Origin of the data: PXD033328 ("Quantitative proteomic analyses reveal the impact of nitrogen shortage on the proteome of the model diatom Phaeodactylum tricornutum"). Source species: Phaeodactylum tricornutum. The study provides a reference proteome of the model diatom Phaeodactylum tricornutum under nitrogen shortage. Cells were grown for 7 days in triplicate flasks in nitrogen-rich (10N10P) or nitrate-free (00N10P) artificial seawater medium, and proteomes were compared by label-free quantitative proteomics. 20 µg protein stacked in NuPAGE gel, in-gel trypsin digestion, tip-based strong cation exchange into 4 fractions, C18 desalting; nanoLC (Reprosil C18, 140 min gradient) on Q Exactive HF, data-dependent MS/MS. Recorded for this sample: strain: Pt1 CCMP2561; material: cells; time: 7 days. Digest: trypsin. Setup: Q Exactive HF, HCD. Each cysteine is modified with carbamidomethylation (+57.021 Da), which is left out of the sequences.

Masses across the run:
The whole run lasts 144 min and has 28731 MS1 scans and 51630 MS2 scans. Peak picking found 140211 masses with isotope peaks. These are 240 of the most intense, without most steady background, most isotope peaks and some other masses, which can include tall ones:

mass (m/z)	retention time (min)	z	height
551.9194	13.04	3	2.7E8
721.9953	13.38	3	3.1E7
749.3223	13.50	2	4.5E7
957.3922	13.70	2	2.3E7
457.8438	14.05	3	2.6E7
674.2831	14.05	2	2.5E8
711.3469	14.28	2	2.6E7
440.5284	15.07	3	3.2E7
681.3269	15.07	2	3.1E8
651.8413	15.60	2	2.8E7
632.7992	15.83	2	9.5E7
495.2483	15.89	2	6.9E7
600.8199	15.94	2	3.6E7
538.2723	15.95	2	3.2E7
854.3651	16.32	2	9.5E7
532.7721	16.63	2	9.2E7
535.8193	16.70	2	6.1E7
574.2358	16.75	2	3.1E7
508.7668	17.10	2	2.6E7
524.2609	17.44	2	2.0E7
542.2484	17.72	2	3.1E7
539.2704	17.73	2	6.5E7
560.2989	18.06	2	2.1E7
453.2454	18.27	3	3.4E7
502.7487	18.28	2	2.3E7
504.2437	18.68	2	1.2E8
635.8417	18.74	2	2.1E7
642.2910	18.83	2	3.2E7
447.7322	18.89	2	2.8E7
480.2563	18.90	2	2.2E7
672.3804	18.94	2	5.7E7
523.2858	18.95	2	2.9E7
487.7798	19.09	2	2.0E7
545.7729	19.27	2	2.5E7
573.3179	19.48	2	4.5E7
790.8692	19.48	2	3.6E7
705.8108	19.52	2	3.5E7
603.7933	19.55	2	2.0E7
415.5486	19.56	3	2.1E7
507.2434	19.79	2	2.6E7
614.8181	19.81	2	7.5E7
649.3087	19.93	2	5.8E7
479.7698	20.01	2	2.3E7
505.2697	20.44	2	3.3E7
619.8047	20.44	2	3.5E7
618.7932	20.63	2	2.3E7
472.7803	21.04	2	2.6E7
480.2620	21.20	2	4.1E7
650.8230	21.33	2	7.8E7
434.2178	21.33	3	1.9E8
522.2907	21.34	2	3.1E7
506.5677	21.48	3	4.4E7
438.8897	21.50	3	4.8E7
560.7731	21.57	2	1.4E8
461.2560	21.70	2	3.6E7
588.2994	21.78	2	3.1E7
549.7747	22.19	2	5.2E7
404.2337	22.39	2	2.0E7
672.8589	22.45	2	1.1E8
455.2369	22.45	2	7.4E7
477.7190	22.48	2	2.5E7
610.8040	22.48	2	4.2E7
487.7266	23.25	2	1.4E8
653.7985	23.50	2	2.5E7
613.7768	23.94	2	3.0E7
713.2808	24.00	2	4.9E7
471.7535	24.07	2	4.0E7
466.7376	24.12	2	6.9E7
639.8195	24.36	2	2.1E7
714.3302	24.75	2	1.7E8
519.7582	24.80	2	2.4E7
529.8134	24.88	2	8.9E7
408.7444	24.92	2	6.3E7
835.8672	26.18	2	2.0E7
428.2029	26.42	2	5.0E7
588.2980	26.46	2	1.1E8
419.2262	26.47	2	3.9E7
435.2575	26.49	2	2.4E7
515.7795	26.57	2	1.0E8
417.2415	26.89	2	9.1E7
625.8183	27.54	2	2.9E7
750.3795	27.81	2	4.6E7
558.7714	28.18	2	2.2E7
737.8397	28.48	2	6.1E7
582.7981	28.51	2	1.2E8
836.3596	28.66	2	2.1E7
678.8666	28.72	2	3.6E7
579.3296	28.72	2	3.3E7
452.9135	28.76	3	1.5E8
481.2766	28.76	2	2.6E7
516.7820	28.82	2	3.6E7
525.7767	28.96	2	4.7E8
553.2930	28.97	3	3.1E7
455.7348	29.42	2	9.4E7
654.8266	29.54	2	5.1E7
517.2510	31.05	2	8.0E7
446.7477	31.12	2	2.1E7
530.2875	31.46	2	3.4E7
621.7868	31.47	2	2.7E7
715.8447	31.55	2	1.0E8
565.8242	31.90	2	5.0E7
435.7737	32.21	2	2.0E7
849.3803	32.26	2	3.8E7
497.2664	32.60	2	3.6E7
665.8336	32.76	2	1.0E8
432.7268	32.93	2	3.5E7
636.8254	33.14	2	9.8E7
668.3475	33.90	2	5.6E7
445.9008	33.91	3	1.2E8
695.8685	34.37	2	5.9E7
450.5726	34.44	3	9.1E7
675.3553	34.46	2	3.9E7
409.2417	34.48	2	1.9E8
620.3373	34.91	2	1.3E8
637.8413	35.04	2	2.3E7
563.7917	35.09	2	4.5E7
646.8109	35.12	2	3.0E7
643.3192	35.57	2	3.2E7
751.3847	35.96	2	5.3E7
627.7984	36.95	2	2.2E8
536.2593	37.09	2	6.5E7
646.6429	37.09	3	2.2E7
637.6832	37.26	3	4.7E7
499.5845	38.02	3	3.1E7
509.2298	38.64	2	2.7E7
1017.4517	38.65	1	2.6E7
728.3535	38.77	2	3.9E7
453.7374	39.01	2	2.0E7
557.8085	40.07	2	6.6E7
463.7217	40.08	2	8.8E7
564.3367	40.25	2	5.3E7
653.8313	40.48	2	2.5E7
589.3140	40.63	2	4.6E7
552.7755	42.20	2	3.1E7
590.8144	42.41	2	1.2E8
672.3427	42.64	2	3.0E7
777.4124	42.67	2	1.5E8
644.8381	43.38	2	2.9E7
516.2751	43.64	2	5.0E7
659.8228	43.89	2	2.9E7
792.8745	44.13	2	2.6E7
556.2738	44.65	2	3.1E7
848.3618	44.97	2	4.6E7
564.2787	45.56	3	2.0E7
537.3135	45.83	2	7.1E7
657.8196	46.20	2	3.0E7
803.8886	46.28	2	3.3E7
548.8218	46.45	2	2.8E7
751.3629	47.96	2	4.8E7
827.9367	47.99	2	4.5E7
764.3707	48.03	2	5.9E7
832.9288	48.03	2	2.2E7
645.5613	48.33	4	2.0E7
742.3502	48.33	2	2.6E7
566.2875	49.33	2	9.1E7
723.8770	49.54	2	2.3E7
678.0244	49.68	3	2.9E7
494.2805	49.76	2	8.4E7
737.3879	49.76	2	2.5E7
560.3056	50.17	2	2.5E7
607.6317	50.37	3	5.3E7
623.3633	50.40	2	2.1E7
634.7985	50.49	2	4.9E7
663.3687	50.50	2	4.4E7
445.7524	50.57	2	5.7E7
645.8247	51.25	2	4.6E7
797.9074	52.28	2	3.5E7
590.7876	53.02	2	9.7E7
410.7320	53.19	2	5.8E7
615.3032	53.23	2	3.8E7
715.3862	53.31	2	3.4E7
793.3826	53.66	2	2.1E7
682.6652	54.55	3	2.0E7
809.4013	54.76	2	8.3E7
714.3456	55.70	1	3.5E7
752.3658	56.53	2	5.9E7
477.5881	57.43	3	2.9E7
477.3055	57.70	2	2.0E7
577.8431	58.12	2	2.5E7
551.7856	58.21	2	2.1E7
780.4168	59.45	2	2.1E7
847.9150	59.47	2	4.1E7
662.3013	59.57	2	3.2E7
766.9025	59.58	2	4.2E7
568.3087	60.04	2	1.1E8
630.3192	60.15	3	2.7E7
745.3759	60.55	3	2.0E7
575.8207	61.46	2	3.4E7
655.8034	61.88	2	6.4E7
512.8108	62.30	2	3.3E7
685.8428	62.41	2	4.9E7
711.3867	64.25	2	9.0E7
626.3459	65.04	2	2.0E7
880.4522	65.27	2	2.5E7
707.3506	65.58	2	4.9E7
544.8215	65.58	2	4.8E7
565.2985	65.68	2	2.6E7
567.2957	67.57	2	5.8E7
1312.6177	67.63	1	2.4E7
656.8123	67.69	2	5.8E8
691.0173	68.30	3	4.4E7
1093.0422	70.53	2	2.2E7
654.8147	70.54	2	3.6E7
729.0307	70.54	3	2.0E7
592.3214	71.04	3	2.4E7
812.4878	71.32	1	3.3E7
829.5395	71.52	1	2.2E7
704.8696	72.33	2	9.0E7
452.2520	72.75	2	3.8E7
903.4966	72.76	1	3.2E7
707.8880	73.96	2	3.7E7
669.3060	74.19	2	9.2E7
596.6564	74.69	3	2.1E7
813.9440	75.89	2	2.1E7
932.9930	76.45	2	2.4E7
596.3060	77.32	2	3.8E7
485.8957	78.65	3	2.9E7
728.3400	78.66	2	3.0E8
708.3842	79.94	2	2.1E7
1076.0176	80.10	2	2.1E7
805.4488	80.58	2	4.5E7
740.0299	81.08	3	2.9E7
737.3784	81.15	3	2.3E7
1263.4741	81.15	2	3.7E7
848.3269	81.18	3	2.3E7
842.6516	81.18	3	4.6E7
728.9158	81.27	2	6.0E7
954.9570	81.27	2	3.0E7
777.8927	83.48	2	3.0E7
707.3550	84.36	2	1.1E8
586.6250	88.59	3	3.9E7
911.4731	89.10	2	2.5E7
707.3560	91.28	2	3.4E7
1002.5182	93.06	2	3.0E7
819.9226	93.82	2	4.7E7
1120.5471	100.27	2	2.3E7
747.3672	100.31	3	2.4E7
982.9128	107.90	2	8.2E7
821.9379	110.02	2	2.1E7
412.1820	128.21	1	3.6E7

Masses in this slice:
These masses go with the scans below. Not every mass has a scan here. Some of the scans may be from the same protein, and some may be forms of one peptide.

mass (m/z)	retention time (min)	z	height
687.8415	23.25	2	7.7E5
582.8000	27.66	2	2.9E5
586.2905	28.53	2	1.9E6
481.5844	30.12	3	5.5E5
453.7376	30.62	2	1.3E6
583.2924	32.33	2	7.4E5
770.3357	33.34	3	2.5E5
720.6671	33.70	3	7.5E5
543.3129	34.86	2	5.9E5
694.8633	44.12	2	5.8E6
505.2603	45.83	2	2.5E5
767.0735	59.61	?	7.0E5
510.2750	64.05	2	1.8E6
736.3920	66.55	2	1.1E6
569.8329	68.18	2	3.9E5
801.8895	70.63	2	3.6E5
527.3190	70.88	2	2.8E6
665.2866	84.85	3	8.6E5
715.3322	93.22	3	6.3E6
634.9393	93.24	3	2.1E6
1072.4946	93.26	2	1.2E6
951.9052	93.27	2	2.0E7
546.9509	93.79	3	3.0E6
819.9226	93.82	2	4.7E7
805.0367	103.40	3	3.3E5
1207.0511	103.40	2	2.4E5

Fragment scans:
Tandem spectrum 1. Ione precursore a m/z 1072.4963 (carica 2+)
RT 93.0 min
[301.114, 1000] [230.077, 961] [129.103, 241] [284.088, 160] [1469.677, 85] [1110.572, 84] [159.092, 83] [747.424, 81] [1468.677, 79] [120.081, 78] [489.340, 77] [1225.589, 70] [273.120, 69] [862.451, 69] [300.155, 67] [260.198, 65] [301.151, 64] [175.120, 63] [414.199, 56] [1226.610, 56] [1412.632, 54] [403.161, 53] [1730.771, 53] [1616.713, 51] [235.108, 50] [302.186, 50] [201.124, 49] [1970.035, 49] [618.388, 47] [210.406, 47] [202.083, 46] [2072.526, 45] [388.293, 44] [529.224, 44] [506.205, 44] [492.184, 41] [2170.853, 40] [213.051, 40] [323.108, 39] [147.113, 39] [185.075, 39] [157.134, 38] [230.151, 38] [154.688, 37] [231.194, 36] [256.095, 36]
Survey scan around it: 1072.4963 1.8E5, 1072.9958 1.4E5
Marked peaks:
147.113	y1 +K
260.198	y2 +L
388.293	y3 +K
489.340	y4 +T
618.388	y5 +E
747.424	y6 +E
862.451	y7 +D
1110.572	y9 +TF
1225.589	y10 +D
1468.677	y12 +GW
1730.771	y14 +DF
230.077	b2 +ND
301.114	b3 +A
414.199	b4 +I
529.224	b5 +D
129.103	y1-H2O
213.051	b2-NH3
284.088	b3-NH3
202.083	a2
273.120	a3
230.151	internal-TK
300.155	internal-DAI
403.161	internal-WDT
506.205	internal-DFGW
120.081	imm F
159.092	imm W
1469.677	y12 M+1
Matches: {"NDAIDFGWDTFDEETKLK": "very high"}

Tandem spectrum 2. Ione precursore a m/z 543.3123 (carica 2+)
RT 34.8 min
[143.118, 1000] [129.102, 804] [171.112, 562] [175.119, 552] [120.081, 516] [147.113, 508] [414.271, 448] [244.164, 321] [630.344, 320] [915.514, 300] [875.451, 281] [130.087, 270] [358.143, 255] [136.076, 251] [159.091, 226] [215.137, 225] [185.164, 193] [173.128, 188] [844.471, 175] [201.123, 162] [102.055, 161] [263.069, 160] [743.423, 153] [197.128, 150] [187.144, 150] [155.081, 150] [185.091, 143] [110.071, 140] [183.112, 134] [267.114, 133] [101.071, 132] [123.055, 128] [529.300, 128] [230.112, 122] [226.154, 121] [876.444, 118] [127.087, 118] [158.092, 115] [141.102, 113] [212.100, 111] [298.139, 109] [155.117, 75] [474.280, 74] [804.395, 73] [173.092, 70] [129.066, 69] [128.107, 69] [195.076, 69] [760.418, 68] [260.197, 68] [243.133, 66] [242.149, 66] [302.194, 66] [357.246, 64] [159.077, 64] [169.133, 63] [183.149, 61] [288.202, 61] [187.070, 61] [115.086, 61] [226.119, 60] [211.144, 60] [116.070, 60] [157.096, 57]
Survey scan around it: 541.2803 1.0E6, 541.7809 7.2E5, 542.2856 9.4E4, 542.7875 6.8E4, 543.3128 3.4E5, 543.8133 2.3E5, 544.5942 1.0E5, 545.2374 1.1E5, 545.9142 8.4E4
Marked peaks:
147.113	y1 +K
260.197	y2 +L
357.246	y3 +P
414.271	y4 +G
529.300	y5 +D
630.344	y6 +T
743.423	y7 +I
844.471	y8 +T
915.514	y9 +A
171.112	b2 +AV
242.149	b3 +A
129.102	y1-H2O
130.087	y1-NH3
143.118	a2
Matches: {"AVATITDGPLK": "very high"}

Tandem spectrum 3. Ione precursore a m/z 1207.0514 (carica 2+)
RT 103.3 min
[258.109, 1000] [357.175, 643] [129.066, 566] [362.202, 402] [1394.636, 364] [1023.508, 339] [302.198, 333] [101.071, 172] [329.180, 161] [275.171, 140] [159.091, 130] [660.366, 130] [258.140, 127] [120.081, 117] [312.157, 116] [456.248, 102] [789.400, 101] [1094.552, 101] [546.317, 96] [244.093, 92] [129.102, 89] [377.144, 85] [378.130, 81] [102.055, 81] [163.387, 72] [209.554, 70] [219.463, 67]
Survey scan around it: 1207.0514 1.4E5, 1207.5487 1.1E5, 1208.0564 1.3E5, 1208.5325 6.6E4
Marked peaks:
275.171	y3 +GAK
362.202	y4 +S
546.317	y6 +AL
660.366	y7 +N
789.400	y8 +E
1023.508	y10 +SF
1094.552	y11 +A
1394.636	y14 +GNE
129.066	b2 +GA
258.109	b3 +E
357.175	b4 +V
456.248	b5 +V
129.102	y1-H2O
258.140	y3-NH3
101.071	a2
329.180	a4
244.093	internal-NE
378.130	internal-DFD
102.055	imm E
120.081	imm F
159.091	imm W
Matches: {"GAEVVDFDWGNEASFENALSGAK": "very high"}

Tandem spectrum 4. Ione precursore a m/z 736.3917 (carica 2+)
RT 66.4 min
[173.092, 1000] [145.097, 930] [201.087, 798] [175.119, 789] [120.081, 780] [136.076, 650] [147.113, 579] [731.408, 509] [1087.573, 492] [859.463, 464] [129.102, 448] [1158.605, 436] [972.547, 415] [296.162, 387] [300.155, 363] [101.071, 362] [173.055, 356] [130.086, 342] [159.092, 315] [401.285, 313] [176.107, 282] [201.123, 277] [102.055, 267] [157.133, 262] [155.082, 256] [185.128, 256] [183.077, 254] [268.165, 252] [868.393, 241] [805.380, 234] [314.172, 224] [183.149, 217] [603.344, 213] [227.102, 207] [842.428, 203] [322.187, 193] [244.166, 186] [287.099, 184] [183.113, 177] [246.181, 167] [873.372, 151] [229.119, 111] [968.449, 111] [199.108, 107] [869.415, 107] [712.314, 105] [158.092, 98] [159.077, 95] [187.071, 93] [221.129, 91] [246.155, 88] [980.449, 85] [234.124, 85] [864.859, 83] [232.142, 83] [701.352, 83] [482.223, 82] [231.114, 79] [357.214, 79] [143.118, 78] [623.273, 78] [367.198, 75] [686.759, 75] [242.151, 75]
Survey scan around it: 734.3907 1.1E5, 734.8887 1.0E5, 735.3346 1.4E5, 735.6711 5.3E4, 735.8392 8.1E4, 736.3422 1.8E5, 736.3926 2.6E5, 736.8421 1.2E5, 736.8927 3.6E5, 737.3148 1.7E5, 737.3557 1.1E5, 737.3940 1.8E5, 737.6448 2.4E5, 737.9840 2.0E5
Marked peaks:
175.119	y1 +R
401.285	y3 +LL
603.344	y5 +SD
731.408	y6 +Q
859.463	y7 +Q
972.547	y8 +L
1087.573	y9 +D
1158.605	y10 +A
201.087	b2 +EA
314.172	b3 +L
158.092	y1-NH3
842.428	y7-NH3
183.077	b2-H2O
296.162	b3-H2O
367.198	b4-H2O
482.223	b5-H2O
102.055	a1
173.092	a2
157.133	internal-AL-CO
159.077	internal-AD-CO
185.128	internal-AL
187.071	internal-AD
201.123	internal-DL-CO
229.119	internal-DL
242.151	internal-LQ
300.155	internal-LAD
101.071	imm Q
Matches: {"EALADLQQSDLLR": "very high"}

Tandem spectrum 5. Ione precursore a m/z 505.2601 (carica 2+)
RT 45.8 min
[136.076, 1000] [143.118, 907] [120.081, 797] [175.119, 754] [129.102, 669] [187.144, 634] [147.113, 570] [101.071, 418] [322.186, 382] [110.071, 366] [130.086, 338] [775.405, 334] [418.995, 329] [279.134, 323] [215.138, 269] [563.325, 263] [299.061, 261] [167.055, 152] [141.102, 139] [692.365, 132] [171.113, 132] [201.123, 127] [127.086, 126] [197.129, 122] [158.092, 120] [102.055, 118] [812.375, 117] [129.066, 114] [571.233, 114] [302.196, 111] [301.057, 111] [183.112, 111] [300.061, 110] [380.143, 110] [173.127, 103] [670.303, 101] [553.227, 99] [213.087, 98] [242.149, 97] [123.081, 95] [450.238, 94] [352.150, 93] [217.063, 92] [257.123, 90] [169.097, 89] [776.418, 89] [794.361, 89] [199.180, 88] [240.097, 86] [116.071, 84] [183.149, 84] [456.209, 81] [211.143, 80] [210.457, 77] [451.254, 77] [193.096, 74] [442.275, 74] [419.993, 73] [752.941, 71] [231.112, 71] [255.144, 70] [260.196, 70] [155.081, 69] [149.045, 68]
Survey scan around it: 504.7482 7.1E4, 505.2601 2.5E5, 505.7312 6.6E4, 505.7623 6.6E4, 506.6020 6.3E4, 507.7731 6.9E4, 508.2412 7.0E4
Marked peaks:
175.119	y1 +R
322.186	y2 +F
450.238	y3 +Q
563.325	y4 +L
692.365	y5 +E
171.113	b2 +GI
158.092	y1-NH3
775.405	y6-CH4SO
143.118	a2
101.071	imm Q
102.055	imm E
120.081	imm F
Matches: {"GIM(+15.99)ELQFR": "high"}

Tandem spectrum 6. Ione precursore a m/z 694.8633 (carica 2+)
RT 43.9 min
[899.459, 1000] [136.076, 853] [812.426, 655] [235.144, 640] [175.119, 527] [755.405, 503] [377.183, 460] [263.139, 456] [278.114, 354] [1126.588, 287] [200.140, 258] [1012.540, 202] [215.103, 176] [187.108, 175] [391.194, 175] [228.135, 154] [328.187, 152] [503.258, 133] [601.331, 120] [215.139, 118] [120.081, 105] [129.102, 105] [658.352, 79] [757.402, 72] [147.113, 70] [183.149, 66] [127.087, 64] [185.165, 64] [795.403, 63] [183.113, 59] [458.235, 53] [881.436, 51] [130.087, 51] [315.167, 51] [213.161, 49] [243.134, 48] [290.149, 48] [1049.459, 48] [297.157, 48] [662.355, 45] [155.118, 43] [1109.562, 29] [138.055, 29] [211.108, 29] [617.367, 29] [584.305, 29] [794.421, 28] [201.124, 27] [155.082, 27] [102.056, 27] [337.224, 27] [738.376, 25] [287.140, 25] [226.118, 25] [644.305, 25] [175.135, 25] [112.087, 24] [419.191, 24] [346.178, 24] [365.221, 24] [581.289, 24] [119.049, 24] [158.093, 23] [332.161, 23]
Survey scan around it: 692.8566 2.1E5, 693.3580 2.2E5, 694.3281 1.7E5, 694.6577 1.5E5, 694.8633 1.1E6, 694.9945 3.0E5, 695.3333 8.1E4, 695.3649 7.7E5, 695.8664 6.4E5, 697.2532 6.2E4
Marked peaks:
175.119	y1 +R
290.149	y2 +D
391.194	y3 +T
601.331	y5 +PI
658.352	y6 +G
755.405	y7 +P
812.426	y8 +G
899.459	y9 +S
1012.540	y10 +L
1126.588	y11 +N
263.139	b2 +VY
377.183	b3 +N
158.093	y1-NH3
584.305	y5-NH3
738.376	y7-NH3
794.421	y8-H2O
795.403	y8-NH3
1109.562	y11-NH3
235.144	a2
127.087	internal-GP-CO
155.082	internal-GP
183.113	internal-LS-H2O
200.140	internal-NL-CO
201.124	internal-LS
215.139	internal-IT
228.135	internal-NL
278.114	internal-YN
297.157	internal-NLS-H2O
315.167	internal-NLS
365.221	internal-PGPI
581.289	internal-PGPITD
112.087	imm R-NH3
136.076	imm Y
Matches: {"VYNLSGPGPITDR": "very high"}

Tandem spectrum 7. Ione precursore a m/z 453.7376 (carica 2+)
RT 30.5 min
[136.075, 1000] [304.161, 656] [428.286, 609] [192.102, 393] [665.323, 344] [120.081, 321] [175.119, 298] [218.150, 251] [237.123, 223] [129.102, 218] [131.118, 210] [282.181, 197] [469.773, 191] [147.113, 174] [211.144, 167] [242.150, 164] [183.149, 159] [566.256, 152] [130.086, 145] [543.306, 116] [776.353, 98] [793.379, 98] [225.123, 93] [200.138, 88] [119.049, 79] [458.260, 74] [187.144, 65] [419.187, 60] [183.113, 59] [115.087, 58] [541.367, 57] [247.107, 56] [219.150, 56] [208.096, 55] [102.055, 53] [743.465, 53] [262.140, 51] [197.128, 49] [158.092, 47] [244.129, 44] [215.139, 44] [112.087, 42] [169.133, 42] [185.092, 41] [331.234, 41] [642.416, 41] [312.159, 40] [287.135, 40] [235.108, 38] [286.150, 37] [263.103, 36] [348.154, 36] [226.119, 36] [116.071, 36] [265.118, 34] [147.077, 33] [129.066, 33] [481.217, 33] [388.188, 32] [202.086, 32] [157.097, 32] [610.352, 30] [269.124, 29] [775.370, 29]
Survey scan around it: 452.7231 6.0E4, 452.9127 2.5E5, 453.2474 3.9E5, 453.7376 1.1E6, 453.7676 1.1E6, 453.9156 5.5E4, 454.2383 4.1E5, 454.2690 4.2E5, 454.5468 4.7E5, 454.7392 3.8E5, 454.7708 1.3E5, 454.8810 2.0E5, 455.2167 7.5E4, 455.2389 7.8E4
Marked peaks:
175.119	y1 +R
304.161	y2 +E
419.187	y3 +D
566.256	y4 +F
665.323	y5 +V
793.379	y6 +Q
242.150	b2 +IQ
158.092	y1-NH3
286.150	y2-H2O
287.135	y2-NH3
775.370	y6-H2O
776.353	y6-NH3
388.188	y6-H2O++
225.123	b2-NH3
102.055	imm E
112.087	imm R-NH3
120.081	imm F
Matches: {"IQVFDER": "very high"}

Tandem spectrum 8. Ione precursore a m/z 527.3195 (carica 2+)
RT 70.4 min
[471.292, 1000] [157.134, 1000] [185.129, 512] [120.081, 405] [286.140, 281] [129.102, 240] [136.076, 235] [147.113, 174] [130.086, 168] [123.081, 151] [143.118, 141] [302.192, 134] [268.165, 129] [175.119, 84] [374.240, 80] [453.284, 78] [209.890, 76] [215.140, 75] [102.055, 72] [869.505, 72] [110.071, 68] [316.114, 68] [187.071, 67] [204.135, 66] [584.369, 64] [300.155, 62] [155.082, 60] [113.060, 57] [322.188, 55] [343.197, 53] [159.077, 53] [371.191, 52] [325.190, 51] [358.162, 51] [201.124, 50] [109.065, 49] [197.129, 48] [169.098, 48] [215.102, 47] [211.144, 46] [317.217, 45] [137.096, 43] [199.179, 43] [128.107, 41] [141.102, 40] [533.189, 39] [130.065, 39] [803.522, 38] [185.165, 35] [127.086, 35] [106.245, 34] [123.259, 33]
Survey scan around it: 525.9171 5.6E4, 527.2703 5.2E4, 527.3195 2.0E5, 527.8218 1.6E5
Marked peaks:
147.113	y1 +K
204.135	y2 +G
317.217	y3 +L
374.240	y4 +G
471.292	y5 +P
584.369	y6 +I
869.505	y9 +ADV
185.129	b2 +AL
371.191	b4 +AD
129.102	y1-H2O
130.086	y1-NH3
157.134	a2
343.197	a4
127.086	internal-PG-CO
155.082	internal-PG
159.077	internal-AD-CO
187.071	internal-AD
211.144	internal-IP
215.102	internal-DV
268.165	internal-IPG
286.140	internal-ADV
300.155	internal-LAD
Matches: {"ALADVIPGLGK": "very high"}

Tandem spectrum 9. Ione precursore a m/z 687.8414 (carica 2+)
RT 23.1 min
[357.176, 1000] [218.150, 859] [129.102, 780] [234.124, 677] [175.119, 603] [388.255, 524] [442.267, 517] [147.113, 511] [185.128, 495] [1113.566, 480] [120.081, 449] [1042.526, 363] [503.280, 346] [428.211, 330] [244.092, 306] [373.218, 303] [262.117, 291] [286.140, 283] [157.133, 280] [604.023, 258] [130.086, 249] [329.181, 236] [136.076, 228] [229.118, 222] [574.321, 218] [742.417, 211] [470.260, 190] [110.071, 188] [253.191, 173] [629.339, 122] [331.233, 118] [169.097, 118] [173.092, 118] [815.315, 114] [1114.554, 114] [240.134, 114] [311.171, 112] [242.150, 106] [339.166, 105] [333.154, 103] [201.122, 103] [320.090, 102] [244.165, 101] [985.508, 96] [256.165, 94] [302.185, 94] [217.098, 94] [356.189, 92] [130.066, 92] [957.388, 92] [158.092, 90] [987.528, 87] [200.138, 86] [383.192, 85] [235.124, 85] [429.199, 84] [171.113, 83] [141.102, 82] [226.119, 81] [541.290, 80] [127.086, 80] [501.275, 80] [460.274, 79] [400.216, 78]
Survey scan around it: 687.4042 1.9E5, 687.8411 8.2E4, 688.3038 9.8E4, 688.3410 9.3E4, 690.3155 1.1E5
Marked peaks:
175.119	y1 +R
373.218	y3 +PT
501.275	y4 +Q
629.339	y5 +Q
742.417	y6 +I
985.508	y8 +NE
1042.526	y9 +G
1113.566	y10 +A
262.117	b2 +NF
333.154	b3 +A
158.092	y1-NH3
356.189	y3-NH3
234.124	a2
339.166	internal-NEI-H2O
357.176	internal-NEI
120.081	imm F
Matches: {"NFAGNEIQQPTR": "very high"}

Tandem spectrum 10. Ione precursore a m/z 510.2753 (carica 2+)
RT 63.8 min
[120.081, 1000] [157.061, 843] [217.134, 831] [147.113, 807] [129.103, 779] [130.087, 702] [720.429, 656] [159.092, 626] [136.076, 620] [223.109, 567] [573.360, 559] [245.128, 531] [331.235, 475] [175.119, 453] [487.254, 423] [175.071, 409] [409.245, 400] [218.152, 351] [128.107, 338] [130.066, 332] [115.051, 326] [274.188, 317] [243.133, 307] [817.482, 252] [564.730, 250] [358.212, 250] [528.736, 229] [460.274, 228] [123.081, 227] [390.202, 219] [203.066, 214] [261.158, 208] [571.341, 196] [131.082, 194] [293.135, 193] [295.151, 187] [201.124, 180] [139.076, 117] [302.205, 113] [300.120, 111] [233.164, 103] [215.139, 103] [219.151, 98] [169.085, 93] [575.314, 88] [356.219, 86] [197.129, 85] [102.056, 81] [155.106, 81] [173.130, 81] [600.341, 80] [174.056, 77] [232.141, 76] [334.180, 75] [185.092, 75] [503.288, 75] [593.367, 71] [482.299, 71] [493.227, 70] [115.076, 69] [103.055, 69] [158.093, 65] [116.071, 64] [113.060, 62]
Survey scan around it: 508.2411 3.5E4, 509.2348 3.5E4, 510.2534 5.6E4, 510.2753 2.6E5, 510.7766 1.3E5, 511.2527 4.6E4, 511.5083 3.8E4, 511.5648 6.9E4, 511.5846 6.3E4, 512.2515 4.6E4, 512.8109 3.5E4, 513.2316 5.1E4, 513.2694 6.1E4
Marked peaks:
147.113	y1 +K
218.152	y2 +A
331.235	y3 +L
460.274	y4 +E
573.360	y5 +L
720.429	y6 +F
817.482	y7 +P
409.245	y7++
203.066	b2 +SD
300.120	b3 +P
129.103	y1-H2O
130.087	y1-NH3
201.124	y2-NH3
175.071	a2
356.219	internal-LEL
358.212	internal-PFL
390.202	internal-FLE
487.254	internal-PFLE
503.288	internal-FLEL
600.341	internal-PFLEL
102.056	imm E
120.081	imm F
Matches: {"SDPFLELAK": "very high"}

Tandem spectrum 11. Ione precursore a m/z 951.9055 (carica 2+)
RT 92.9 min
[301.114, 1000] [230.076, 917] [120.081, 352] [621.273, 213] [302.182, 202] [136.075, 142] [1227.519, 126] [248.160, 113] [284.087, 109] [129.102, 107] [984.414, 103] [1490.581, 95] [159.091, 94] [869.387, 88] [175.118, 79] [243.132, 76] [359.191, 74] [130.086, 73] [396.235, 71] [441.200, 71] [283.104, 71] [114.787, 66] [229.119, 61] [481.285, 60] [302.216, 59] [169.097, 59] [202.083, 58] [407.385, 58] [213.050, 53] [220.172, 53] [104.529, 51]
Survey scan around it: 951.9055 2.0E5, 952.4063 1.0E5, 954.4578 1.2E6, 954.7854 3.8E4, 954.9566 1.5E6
Compared with scan 1, this peptide measures about 241.18 Da lighter. Recurring here: that scan's b2 and b3. Shifted by that mass: scan 1's y4 to 248.160 (y2 here), y7 to 621.273 (y5 here), y9 to 869.387 (y7 here), y10 to 984.414 (y8 here), y12 to 1227.519 (y10 here).
Marked peaks:
248.160	y2 +TK
621.273	y5 +DEE
869.387	y7 +TF
984.414	y8 +D
1227.519	y10 +GW
230.076	b2 +ND
301.114	b3 +A
129.102	y1-H2O
130.086	y1-NH3
359.191	y3-H2O
213.050	b2-NH3
283.104	b3-H2O
284.087	b3-NH3
202.083	a2
229.119	internal-ID
120.081	imm F
159.091	imm W
Matches: {"NDAIDFGWDTFDEETK": "high"}

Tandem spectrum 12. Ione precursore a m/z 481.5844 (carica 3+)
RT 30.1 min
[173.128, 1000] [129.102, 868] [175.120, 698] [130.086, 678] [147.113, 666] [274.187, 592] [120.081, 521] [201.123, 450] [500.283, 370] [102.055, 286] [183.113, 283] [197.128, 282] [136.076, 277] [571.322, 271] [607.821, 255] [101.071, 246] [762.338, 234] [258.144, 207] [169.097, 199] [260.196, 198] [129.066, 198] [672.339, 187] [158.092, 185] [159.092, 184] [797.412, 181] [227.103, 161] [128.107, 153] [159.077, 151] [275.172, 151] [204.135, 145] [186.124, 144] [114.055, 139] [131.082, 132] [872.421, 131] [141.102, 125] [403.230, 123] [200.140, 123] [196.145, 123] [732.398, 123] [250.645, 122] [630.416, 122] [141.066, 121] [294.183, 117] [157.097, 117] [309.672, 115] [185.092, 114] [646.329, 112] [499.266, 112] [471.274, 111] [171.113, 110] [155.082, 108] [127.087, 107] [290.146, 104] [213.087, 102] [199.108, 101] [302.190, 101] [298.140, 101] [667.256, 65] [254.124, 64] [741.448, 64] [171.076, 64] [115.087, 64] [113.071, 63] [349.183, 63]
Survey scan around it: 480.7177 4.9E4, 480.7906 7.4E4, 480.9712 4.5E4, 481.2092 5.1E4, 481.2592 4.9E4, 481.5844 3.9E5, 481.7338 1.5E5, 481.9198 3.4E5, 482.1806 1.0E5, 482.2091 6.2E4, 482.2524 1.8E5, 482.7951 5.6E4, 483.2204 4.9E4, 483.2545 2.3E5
Marked peaks:
175.120	y1 +R
274.187	y2 +V
403.230	y3 +E
500.283	y4 +P
250.645	y4++
571.322	y5 +A
797.412	y7 +PE
607.821	y10++ +NRF
672.339	y11++ +E
499.266	b4
646.329	b5 +F
872.421	b7 +PE
158.092	y1-NH3
201.123	a2
298.140	internal-PEA
102.055	imm E
120.081	imm F
Matches: {"VENRFPEAPEVR": "very high"}

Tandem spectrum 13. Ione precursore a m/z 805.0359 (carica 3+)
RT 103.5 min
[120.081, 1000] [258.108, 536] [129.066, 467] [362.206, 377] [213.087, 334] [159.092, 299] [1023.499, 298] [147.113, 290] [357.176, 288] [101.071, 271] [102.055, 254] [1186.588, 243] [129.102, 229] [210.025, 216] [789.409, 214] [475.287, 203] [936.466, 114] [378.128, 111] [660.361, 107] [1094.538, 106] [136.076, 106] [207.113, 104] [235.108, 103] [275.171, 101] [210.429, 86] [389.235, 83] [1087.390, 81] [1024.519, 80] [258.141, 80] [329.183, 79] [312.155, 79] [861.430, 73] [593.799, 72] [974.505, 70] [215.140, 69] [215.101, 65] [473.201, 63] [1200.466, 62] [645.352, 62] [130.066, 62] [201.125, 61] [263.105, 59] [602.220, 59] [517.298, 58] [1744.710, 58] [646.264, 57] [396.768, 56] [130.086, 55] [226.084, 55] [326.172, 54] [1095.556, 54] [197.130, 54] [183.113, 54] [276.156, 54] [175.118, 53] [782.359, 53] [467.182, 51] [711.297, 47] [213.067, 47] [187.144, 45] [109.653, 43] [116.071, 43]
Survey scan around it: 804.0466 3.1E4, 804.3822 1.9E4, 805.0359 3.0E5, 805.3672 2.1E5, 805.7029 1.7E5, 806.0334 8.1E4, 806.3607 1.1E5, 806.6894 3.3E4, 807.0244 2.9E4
Same neutral mass as scan 3, at another charge and at about the same time. Shared peaks include scan 3's b3, b4, y3, y4, y7, y8, y10 and y11.
Marked peaks:
147.113	y1 +K
275.171	y3 +GA
362.206	y4 +S
475.287	y5 +L
660.361	y7 +NA
789.409	y8 +E
936.466	y9 +F
1023.499	y10 +S
1094.538	y11 +A
129.066	b2 +GA
258.108	b3 +E
357.176	b4 +V
129.102	y1-H2O
130.086	y1-NH3
201.125	y2-NH3
258.141	y3-NH3
782.359	y15-NH3++
101.071	a2
329.183	a4
207.113	internal-SF-CO
215.101	internal-VD
235.108	internal-SF
378.128	internal-DFD
102.055	imm E
120.081	imm F
159.092	imm W
Matches: {"GAEVVDFDWGNEASFENALSGAK": "very high"}

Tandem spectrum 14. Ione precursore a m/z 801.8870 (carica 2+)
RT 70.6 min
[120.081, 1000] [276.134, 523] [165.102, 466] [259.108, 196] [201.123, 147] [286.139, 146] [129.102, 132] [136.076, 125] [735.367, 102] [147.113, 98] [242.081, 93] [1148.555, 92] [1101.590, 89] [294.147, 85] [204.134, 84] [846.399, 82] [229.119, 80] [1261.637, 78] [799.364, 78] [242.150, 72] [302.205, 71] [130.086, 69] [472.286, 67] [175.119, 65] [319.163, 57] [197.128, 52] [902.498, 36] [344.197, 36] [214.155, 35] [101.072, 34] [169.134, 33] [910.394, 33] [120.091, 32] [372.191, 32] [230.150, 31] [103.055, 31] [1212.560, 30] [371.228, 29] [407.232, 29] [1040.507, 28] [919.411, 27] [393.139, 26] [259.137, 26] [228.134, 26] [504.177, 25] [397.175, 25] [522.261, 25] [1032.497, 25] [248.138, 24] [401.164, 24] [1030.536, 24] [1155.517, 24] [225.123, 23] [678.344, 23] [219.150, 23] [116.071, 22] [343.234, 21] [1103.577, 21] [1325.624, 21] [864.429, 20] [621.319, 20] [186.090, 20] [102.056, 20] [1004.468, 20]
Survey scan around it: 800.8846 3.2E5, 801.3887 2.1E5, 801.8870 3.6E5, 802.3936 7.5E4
Marked peaks:
147.113	y1 +K
294.147	y2 +M(+15.99)
407.232	y3 +L
522.261	y4 +D
799.364	y7 +GGY
1040.507	y9 +IQ
1212.560	y11 +GD
276.134	b2 +FQ
129.102	y1-H2O
130.086	y1-NH3
230.150	y2-CH4SO
343.234	y3-CH4SO
621.319	y5-CH4SO
678.344	y6-CH4SO
735.367	y7-CH4SO
910.394	y8-NH3
1148.555	y11-CH4SO
1261.637	y12-CH4SO
259.108	b2-NH3
372.191	b3-NH3
248.138	a2
201.123	internal-DI-CO
214.155	internal-QL-CO
229.119	internal-DI
242.150	internal-QL
286.139	internal-LGD
393.139	internal-GGYD
101.072	imm Q
120.081	imm F
136.076	imm Y
Matches: {"FQLGDIQGGYDLM(+15.99)K as its M+2 isotope": "very high"}

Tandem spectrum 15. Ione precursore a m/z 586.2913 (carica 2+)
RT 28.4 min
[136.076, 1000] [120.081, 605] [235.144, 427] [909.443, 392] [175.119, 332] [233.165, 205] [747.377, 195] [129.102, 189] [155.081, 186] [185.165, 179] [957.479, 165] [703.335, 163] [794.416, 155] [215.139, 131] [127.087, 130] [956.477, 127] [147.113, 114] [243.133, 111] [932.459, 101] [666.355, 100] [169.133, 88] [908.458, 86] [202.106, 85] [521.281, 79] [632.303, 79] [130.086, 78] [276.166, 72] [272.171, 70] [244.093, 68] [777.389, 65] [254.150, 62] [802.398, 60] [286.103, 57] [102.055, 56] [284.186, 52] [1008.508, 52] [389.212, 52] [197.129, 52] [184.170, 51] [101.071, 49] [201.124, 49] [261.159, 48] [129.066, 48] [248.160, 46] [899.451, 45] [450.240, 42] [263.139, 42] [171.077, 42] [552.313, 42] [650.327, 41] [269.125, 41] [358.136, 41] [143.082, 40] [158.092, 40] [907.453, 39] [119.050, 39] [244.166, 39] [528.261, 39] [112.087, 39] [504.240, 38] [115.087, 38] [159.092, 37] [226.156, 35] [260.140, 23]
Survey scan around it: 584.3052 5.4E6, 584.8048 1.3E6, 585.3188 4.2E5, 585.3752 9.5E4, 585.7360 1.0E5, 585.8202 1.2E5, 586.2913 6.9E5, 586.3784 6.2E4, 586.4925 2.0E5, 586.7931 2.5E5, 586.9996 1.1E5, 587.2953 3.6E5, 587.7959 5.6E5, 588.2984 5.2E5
Marked peaks:
175.119	y1 +R
276.166	y2 +T
552.313	y4 +YL
666.355	y5 +N
794.416	y6 +Q
909.443	y7 +D
1008.508	y8 +V
263.139	b2 +YV
158.092	y1-NH3
777.389	y6-NH3
235.144	a2
358.136	internal-DQN
101.071	imm Q
112.087	imm R-NH3
136.076	imm Y
Matches: {"YVDQNYLTR": "very high"}

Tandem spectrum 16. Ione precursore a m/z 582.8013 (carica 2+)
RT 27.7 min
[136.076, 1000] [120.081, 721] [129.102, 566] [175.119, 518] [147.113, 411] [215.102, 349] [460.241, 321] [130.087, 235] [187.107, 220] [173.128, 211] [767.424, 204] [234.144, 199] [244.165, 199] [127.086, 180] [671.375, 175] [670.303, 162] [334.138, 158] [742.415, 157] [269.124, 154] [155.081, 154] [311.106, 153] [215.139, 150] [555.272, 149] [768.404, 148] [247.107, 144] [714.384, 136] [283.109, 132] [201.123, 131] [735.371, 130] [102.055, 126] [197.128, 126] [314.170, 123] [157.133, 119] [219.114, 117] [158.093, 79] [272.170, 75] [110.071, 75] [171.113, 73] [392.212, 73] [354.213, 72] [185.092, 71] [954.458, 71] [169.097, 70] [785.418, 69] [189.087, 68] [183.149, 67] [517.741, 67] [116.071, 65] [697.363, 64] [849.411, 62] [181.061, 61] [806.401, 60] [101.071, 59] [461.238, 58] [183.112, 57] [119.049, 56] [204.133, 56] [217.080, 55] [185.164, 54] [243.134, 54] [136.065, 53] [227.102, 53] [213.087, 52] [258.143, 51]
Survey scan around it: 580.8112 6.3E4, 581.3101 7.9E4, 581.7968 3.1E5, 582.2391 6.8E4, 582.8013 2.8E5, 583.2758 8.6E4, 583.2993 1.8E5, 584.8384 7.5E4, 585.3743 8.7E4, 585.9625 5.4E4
Marked peaks:
147.113	y1 +K
392.212	y4 +SGT
555.272	y5 +Y
670.303	y6 +D
954.458	y9 +GNI
129.102	y1-H2O
130.087	y1-NH3
517.741	y10-NH3++
183.149	a2
269.124	internal-PGN
136.076	imm Y
Matches: {"LPGNIDYSGTK": "very high"}

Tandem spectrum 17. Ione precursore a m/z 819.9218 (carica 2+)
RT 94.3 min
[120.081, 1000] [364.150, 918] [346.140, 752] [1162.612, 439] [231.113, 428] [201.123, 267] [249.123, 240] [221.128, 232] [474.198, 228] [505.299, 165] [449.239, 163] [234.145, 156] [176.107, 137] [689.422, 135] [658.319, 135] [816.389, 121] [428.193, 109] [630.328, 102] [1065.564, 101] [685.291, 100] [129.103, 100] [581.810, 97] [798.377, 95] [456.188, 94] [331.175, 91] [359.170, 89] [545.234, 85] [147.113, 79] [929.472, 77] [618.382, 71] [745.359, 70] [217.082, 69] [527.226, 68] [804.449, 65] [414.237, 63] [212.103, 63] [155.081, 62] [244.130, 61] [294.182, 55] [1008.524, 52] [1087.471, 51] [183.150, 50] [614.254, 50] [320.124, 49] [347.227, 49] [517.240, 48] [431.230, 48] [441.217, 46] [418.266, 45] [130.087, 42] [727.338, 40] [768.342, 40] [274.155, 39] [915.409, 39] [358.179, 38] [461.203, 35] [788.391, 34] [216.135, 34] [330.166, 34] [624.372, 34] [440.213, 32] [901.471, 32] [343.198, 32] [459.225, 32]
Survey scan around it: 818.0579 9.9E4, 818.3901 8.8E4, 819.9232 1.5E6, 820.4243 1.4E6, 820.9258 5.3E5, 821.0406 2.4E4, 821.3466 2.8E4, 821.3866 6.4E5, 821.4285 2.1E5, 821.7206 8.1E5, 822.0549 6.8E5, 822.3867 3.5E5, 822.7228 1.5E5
Marked peaks:
147.113	y1 +K
234.145	y2 +S
347.227	y3 +I
418.266	y4 +A
505.299	y5 +S
618.382	y6 +L
689.422	y7 +A
804.449	y8 +D
1065.564	y11 +GGF
1162.612	y12 +P
581.810	y12++
249.123	b2 +FT
364.150	b3 +D
129.103	y1-H2O
130.087	y1-NH3
216.135	y2-H2O
231.113	b2-H2O
346.140	b3-H2O
459.225	b4-H2O
221.128	a2
155.081	internal-PG
201.123	internal-LS
212.103	internal-PGG
217.082	internal-TD
320.124	internal-GFD
330.166	internal-TDI
343.198	internal-ALSA
359.170	internal-PGGF
474.198	internal-PGGFD
545.234	internal-PGGFDA
120.081	imm F
Matches: {"FTDIPGGFDALSAISK": "very high"}

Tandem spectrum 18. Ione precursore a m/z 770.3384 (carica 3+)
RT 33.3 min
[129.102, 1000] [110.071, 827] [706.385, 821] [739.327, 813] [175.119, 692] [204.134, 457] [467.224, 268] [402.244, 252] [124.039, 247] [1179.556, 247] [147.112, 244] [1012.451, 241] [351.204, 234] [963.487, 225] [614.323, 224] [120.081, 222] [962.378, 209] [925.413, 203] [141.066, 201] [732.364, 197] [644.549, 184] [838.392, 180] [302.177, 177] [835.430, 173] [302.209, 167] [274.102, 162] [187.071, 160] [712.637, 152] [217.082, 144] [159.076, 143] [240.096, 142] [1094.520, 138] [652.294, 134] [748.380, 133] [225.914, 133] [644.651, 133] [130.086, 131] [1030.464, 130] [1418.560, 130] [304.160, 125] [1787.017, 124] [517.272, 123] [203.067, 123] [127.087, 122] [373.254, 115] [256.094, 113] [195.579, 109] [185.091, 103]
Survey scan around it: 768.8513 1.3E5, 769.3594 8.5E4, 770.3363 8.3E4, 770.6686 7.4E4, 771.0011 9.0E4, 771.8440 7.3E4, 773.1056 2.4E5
Marked peaks:
147.112	y1 +K
204.134	y2 +G
351.204	y3 +F
652.294	y6 +GDE
739.327	y7 +S
838.392	y8 +V
925.413	y9 +S
1012.451	y10 +S
129.102	y1-H2O
130.086	y1-NH3
962.378	b10-H2O
120.081	imm F
Matches: {"FKGGGDDDTSIGM(+15.99)SSVSGDEFGK": "high"}

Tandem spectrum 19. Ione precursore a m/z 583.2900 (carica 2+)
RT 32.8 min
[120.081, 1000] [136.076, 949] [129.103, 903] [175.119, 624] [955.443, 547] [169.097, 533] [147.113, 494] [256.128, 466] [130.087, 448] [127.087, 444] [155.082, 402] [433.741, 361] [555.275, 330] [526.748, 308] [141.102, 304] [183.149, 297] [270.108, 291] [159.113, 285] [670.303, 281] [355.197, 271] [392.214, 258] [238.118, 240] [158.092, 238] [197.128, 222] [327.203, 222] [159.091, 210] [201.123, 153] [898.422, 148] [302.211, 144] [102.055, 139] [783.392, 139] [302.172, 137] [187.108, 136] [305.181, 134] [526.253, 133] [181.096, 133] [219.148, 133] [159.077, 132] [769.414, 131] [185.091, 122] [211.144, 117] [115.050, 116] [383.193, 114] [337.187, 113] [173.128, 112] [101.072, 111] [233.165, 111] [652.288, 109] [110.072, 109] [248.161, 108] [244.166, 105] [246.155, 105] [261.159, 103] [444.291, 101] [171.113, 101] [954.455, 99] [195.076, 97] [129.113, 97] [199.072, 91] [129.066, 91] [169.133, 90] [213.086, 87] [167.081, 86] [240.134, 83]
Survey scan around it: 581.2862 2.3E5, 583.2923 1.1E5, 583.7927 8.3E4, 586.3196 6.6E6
Relative to scan 16, the neutral mass is about 0.98 Da heavier. The peaks in common include scan 16's y1, y4, y5 and y6. Shifted by that mass: that scan's y9 to 955.443.
Marked peaks:
147.113	y1 +K
248.161	y2 +T
305.181	y3 +G
392.214	y4 +S
555.275	y5 +Y
670.303	y6 +D
783.392	y7 +I
898.422	y8 +N(+0.98)
955.443	y9 +G
526.748	y10++ +P
211.144	b2 +LP
383.193	b4 +GN(+0.98)
129.103	y1-H2O
130.087	y1-NH3
652.288	y6-H2O
183.149	a2
355.197	a4
270.108	internal-PGN(+0.98)
136.076	imm Y
Matches: {"LPGN(+0.98)IDYSGTK": "very high"}

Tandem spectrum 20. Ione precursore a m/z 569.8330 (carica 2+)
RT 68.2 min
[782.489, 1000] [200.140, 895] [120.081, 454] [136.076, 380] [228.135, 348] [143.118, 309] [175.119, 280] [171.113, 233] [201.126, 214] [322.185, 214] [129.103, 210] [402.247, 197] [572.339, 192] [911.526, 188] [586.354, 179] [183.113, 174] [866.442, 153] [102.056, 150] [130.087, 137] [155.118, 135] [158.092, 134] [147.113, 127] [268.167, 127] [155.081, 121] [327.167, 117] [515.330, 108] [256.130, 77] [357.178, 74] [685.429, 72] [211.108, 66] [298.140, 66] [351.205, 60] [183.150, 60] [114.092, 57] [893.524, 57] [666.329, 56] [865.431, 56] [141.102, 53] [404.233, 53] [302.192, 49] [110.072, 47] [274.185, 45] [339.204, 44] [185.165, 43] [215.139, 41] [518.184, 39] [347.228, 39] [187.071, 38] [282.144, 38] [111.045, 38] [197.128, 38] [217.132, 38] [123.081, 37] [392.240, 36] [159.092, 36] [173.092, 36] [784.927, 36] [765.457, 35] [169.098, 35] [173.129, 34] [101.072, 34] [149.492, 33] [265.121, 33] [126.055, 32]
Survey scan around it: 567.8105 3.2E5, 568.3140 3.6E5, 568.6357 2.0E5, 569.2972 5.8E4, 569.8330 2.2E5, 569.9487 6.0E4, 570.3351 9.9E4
Marked peaks:
175.119	y1 +R
402.247	y4 +GLG
515.330	y5 +L
685.429	y7 +GL
782.489	y8 +P
911.526	y9 +E
228.135	b2 +NI
357.178	b3 +E
158.092	y1-NH3
765.457	y8-NH3
893.524	y9-H2O
211.108	b2-NH3
200.140	a2
143.118	internal-GL-CO
155.081	internal-PG
171.113	internal-GL
268.167	internal-PGL
102.056	imm E
Matches: {"NIEPGLLGLGR": "very high"}

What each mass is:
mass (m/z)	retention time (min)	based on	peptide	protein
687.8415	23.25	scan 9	NFAGNEIQQPTR	Uncharacterized protein (B7FY21)
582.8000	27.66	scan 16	LPGNIDYSGTK	Uncharacterized protein (A0A8J9T9Z0)
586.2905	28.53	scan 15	YVDQNYLTR	Uncharacterized protein (B5Y3F0)
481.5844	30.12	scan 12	VENRFPEAPEVR	Uncharacterized protein (B5Y3F0)
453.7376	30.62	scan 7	IQVFDER	C2 domain-containing protein (A0A8J9SZX3)
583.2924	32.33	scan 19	LPGN(+0.98)IDYSGTK	Uncharacterized protein (A0A8J9T9Z0)
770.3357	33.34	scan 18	FKGGGDDDTSIGM(+15.99)SSVSGDEFGK	Uncharacterized protein (B7FY21)
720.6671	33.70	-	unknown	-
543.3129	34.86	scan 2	AVATITDGPLK	C2 domain-containing protein (A0A8J9SZX3)
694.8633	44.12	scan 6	VYNLSGPGPITDR	NAD(P)-binding domain-containing protein (A0A8J9SAC1)
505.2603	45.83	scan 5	GIM(+15.99)ELQFR	C2 domain-containing protein (A0A8J9SZX3)
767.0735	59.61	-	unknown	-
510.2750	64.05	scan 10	SDPFLELAK	C2 domain-containing protein (A0A8J9SZX3)
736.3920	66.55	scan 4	EALADLQQSDLLR	Uncharacterized protein (B5Y3F0)
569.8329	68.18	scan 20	NIEPGLLGLGR	C2 domain-containing protein (A0A8J9SZX3)
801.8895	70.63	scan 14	FQLGDIQGGYDLM(+15.99)K as its M+2 isotope	Uncharacterized protein (B5Y3F0)
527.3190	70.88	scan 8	ALADVIPGLGK	NAD(P)-binding domain-containing protein (A0A8J9SAC1)
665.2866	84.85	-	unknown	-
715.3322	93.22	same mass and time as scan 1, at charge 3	NDAIDFGWDTFDEETKLK	Uncharacterized protein (A0A8J9T9Z0)
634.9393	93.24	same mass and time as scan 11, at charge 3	NDAIDFGWDTFDEETK	Uncharacterized protein (A0A8J9T9Z0)
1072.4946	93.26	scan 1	NDAIDFGWDTFDEETKLK	Uncharacterized protein (A0A8J9T9Z0)
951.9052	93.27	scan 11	NDAIDFGWDTFDEETK	Uncharacterized protein (A0A8J9T9Z0)
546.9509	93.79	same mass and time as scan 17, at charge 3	FTDIPGGFDALSAISK	Uncharacterized protein (A0A8J9T9Z0)
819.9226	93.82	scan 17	FTDIPGGFDALSAISK	Uncharacterized protein (A0A8J9T9Z0)
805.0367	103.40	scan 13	GAEVVDFDWGNEASFENALSGAK	NAD(P)-binding domain-containing protein (A0A8J9SAC1)
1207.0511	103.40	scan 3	GAEVVDFDWGNEASFENALSGAK	NAD(P)-binding domain-containing protein (A0A8J9SAC1)

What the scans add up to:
- Scans 1, 11, 16, 17 and 19: 4 peptides of Uncharacterized protein (PTTT1_LOCUS15334, A0A8J9T9Z0). These scans cover residues 48-74 and 106-123 of its 157 residues.
- Scans 2, 5, 7, 10 and 20: 5 peptides of C2 domain-containing protein (PTTT1_LOCUS14182, A0A8J9SZX3). These scans cover residues 25-35, 71-77, 129-136 and 142-161 of its 280 residues.
- Scans 3, 6, 8 and 13: 3 peptides of NAD(P)-binding domain-containing protein (PTTT1_LOCUS31397, A0A8J9SAC1). These scans cover residues 10-20, 85-107 and 242-254 of its 345 residues.
- Scans 4, 12, 14 and 15: 4 peptides of Uncharacterized protein (PHATR_46675, B5Y3F0). These scans cover residues 176-188, 239-252, 254-265 and 296-304 of its 329 residues.
- Scans 9 and 18: 2 peptides of Uncharacterized protein (PHATRDRAFT_45547, B7FY21). These scans cover residues 399-421 and 436-447 of its 531 residues.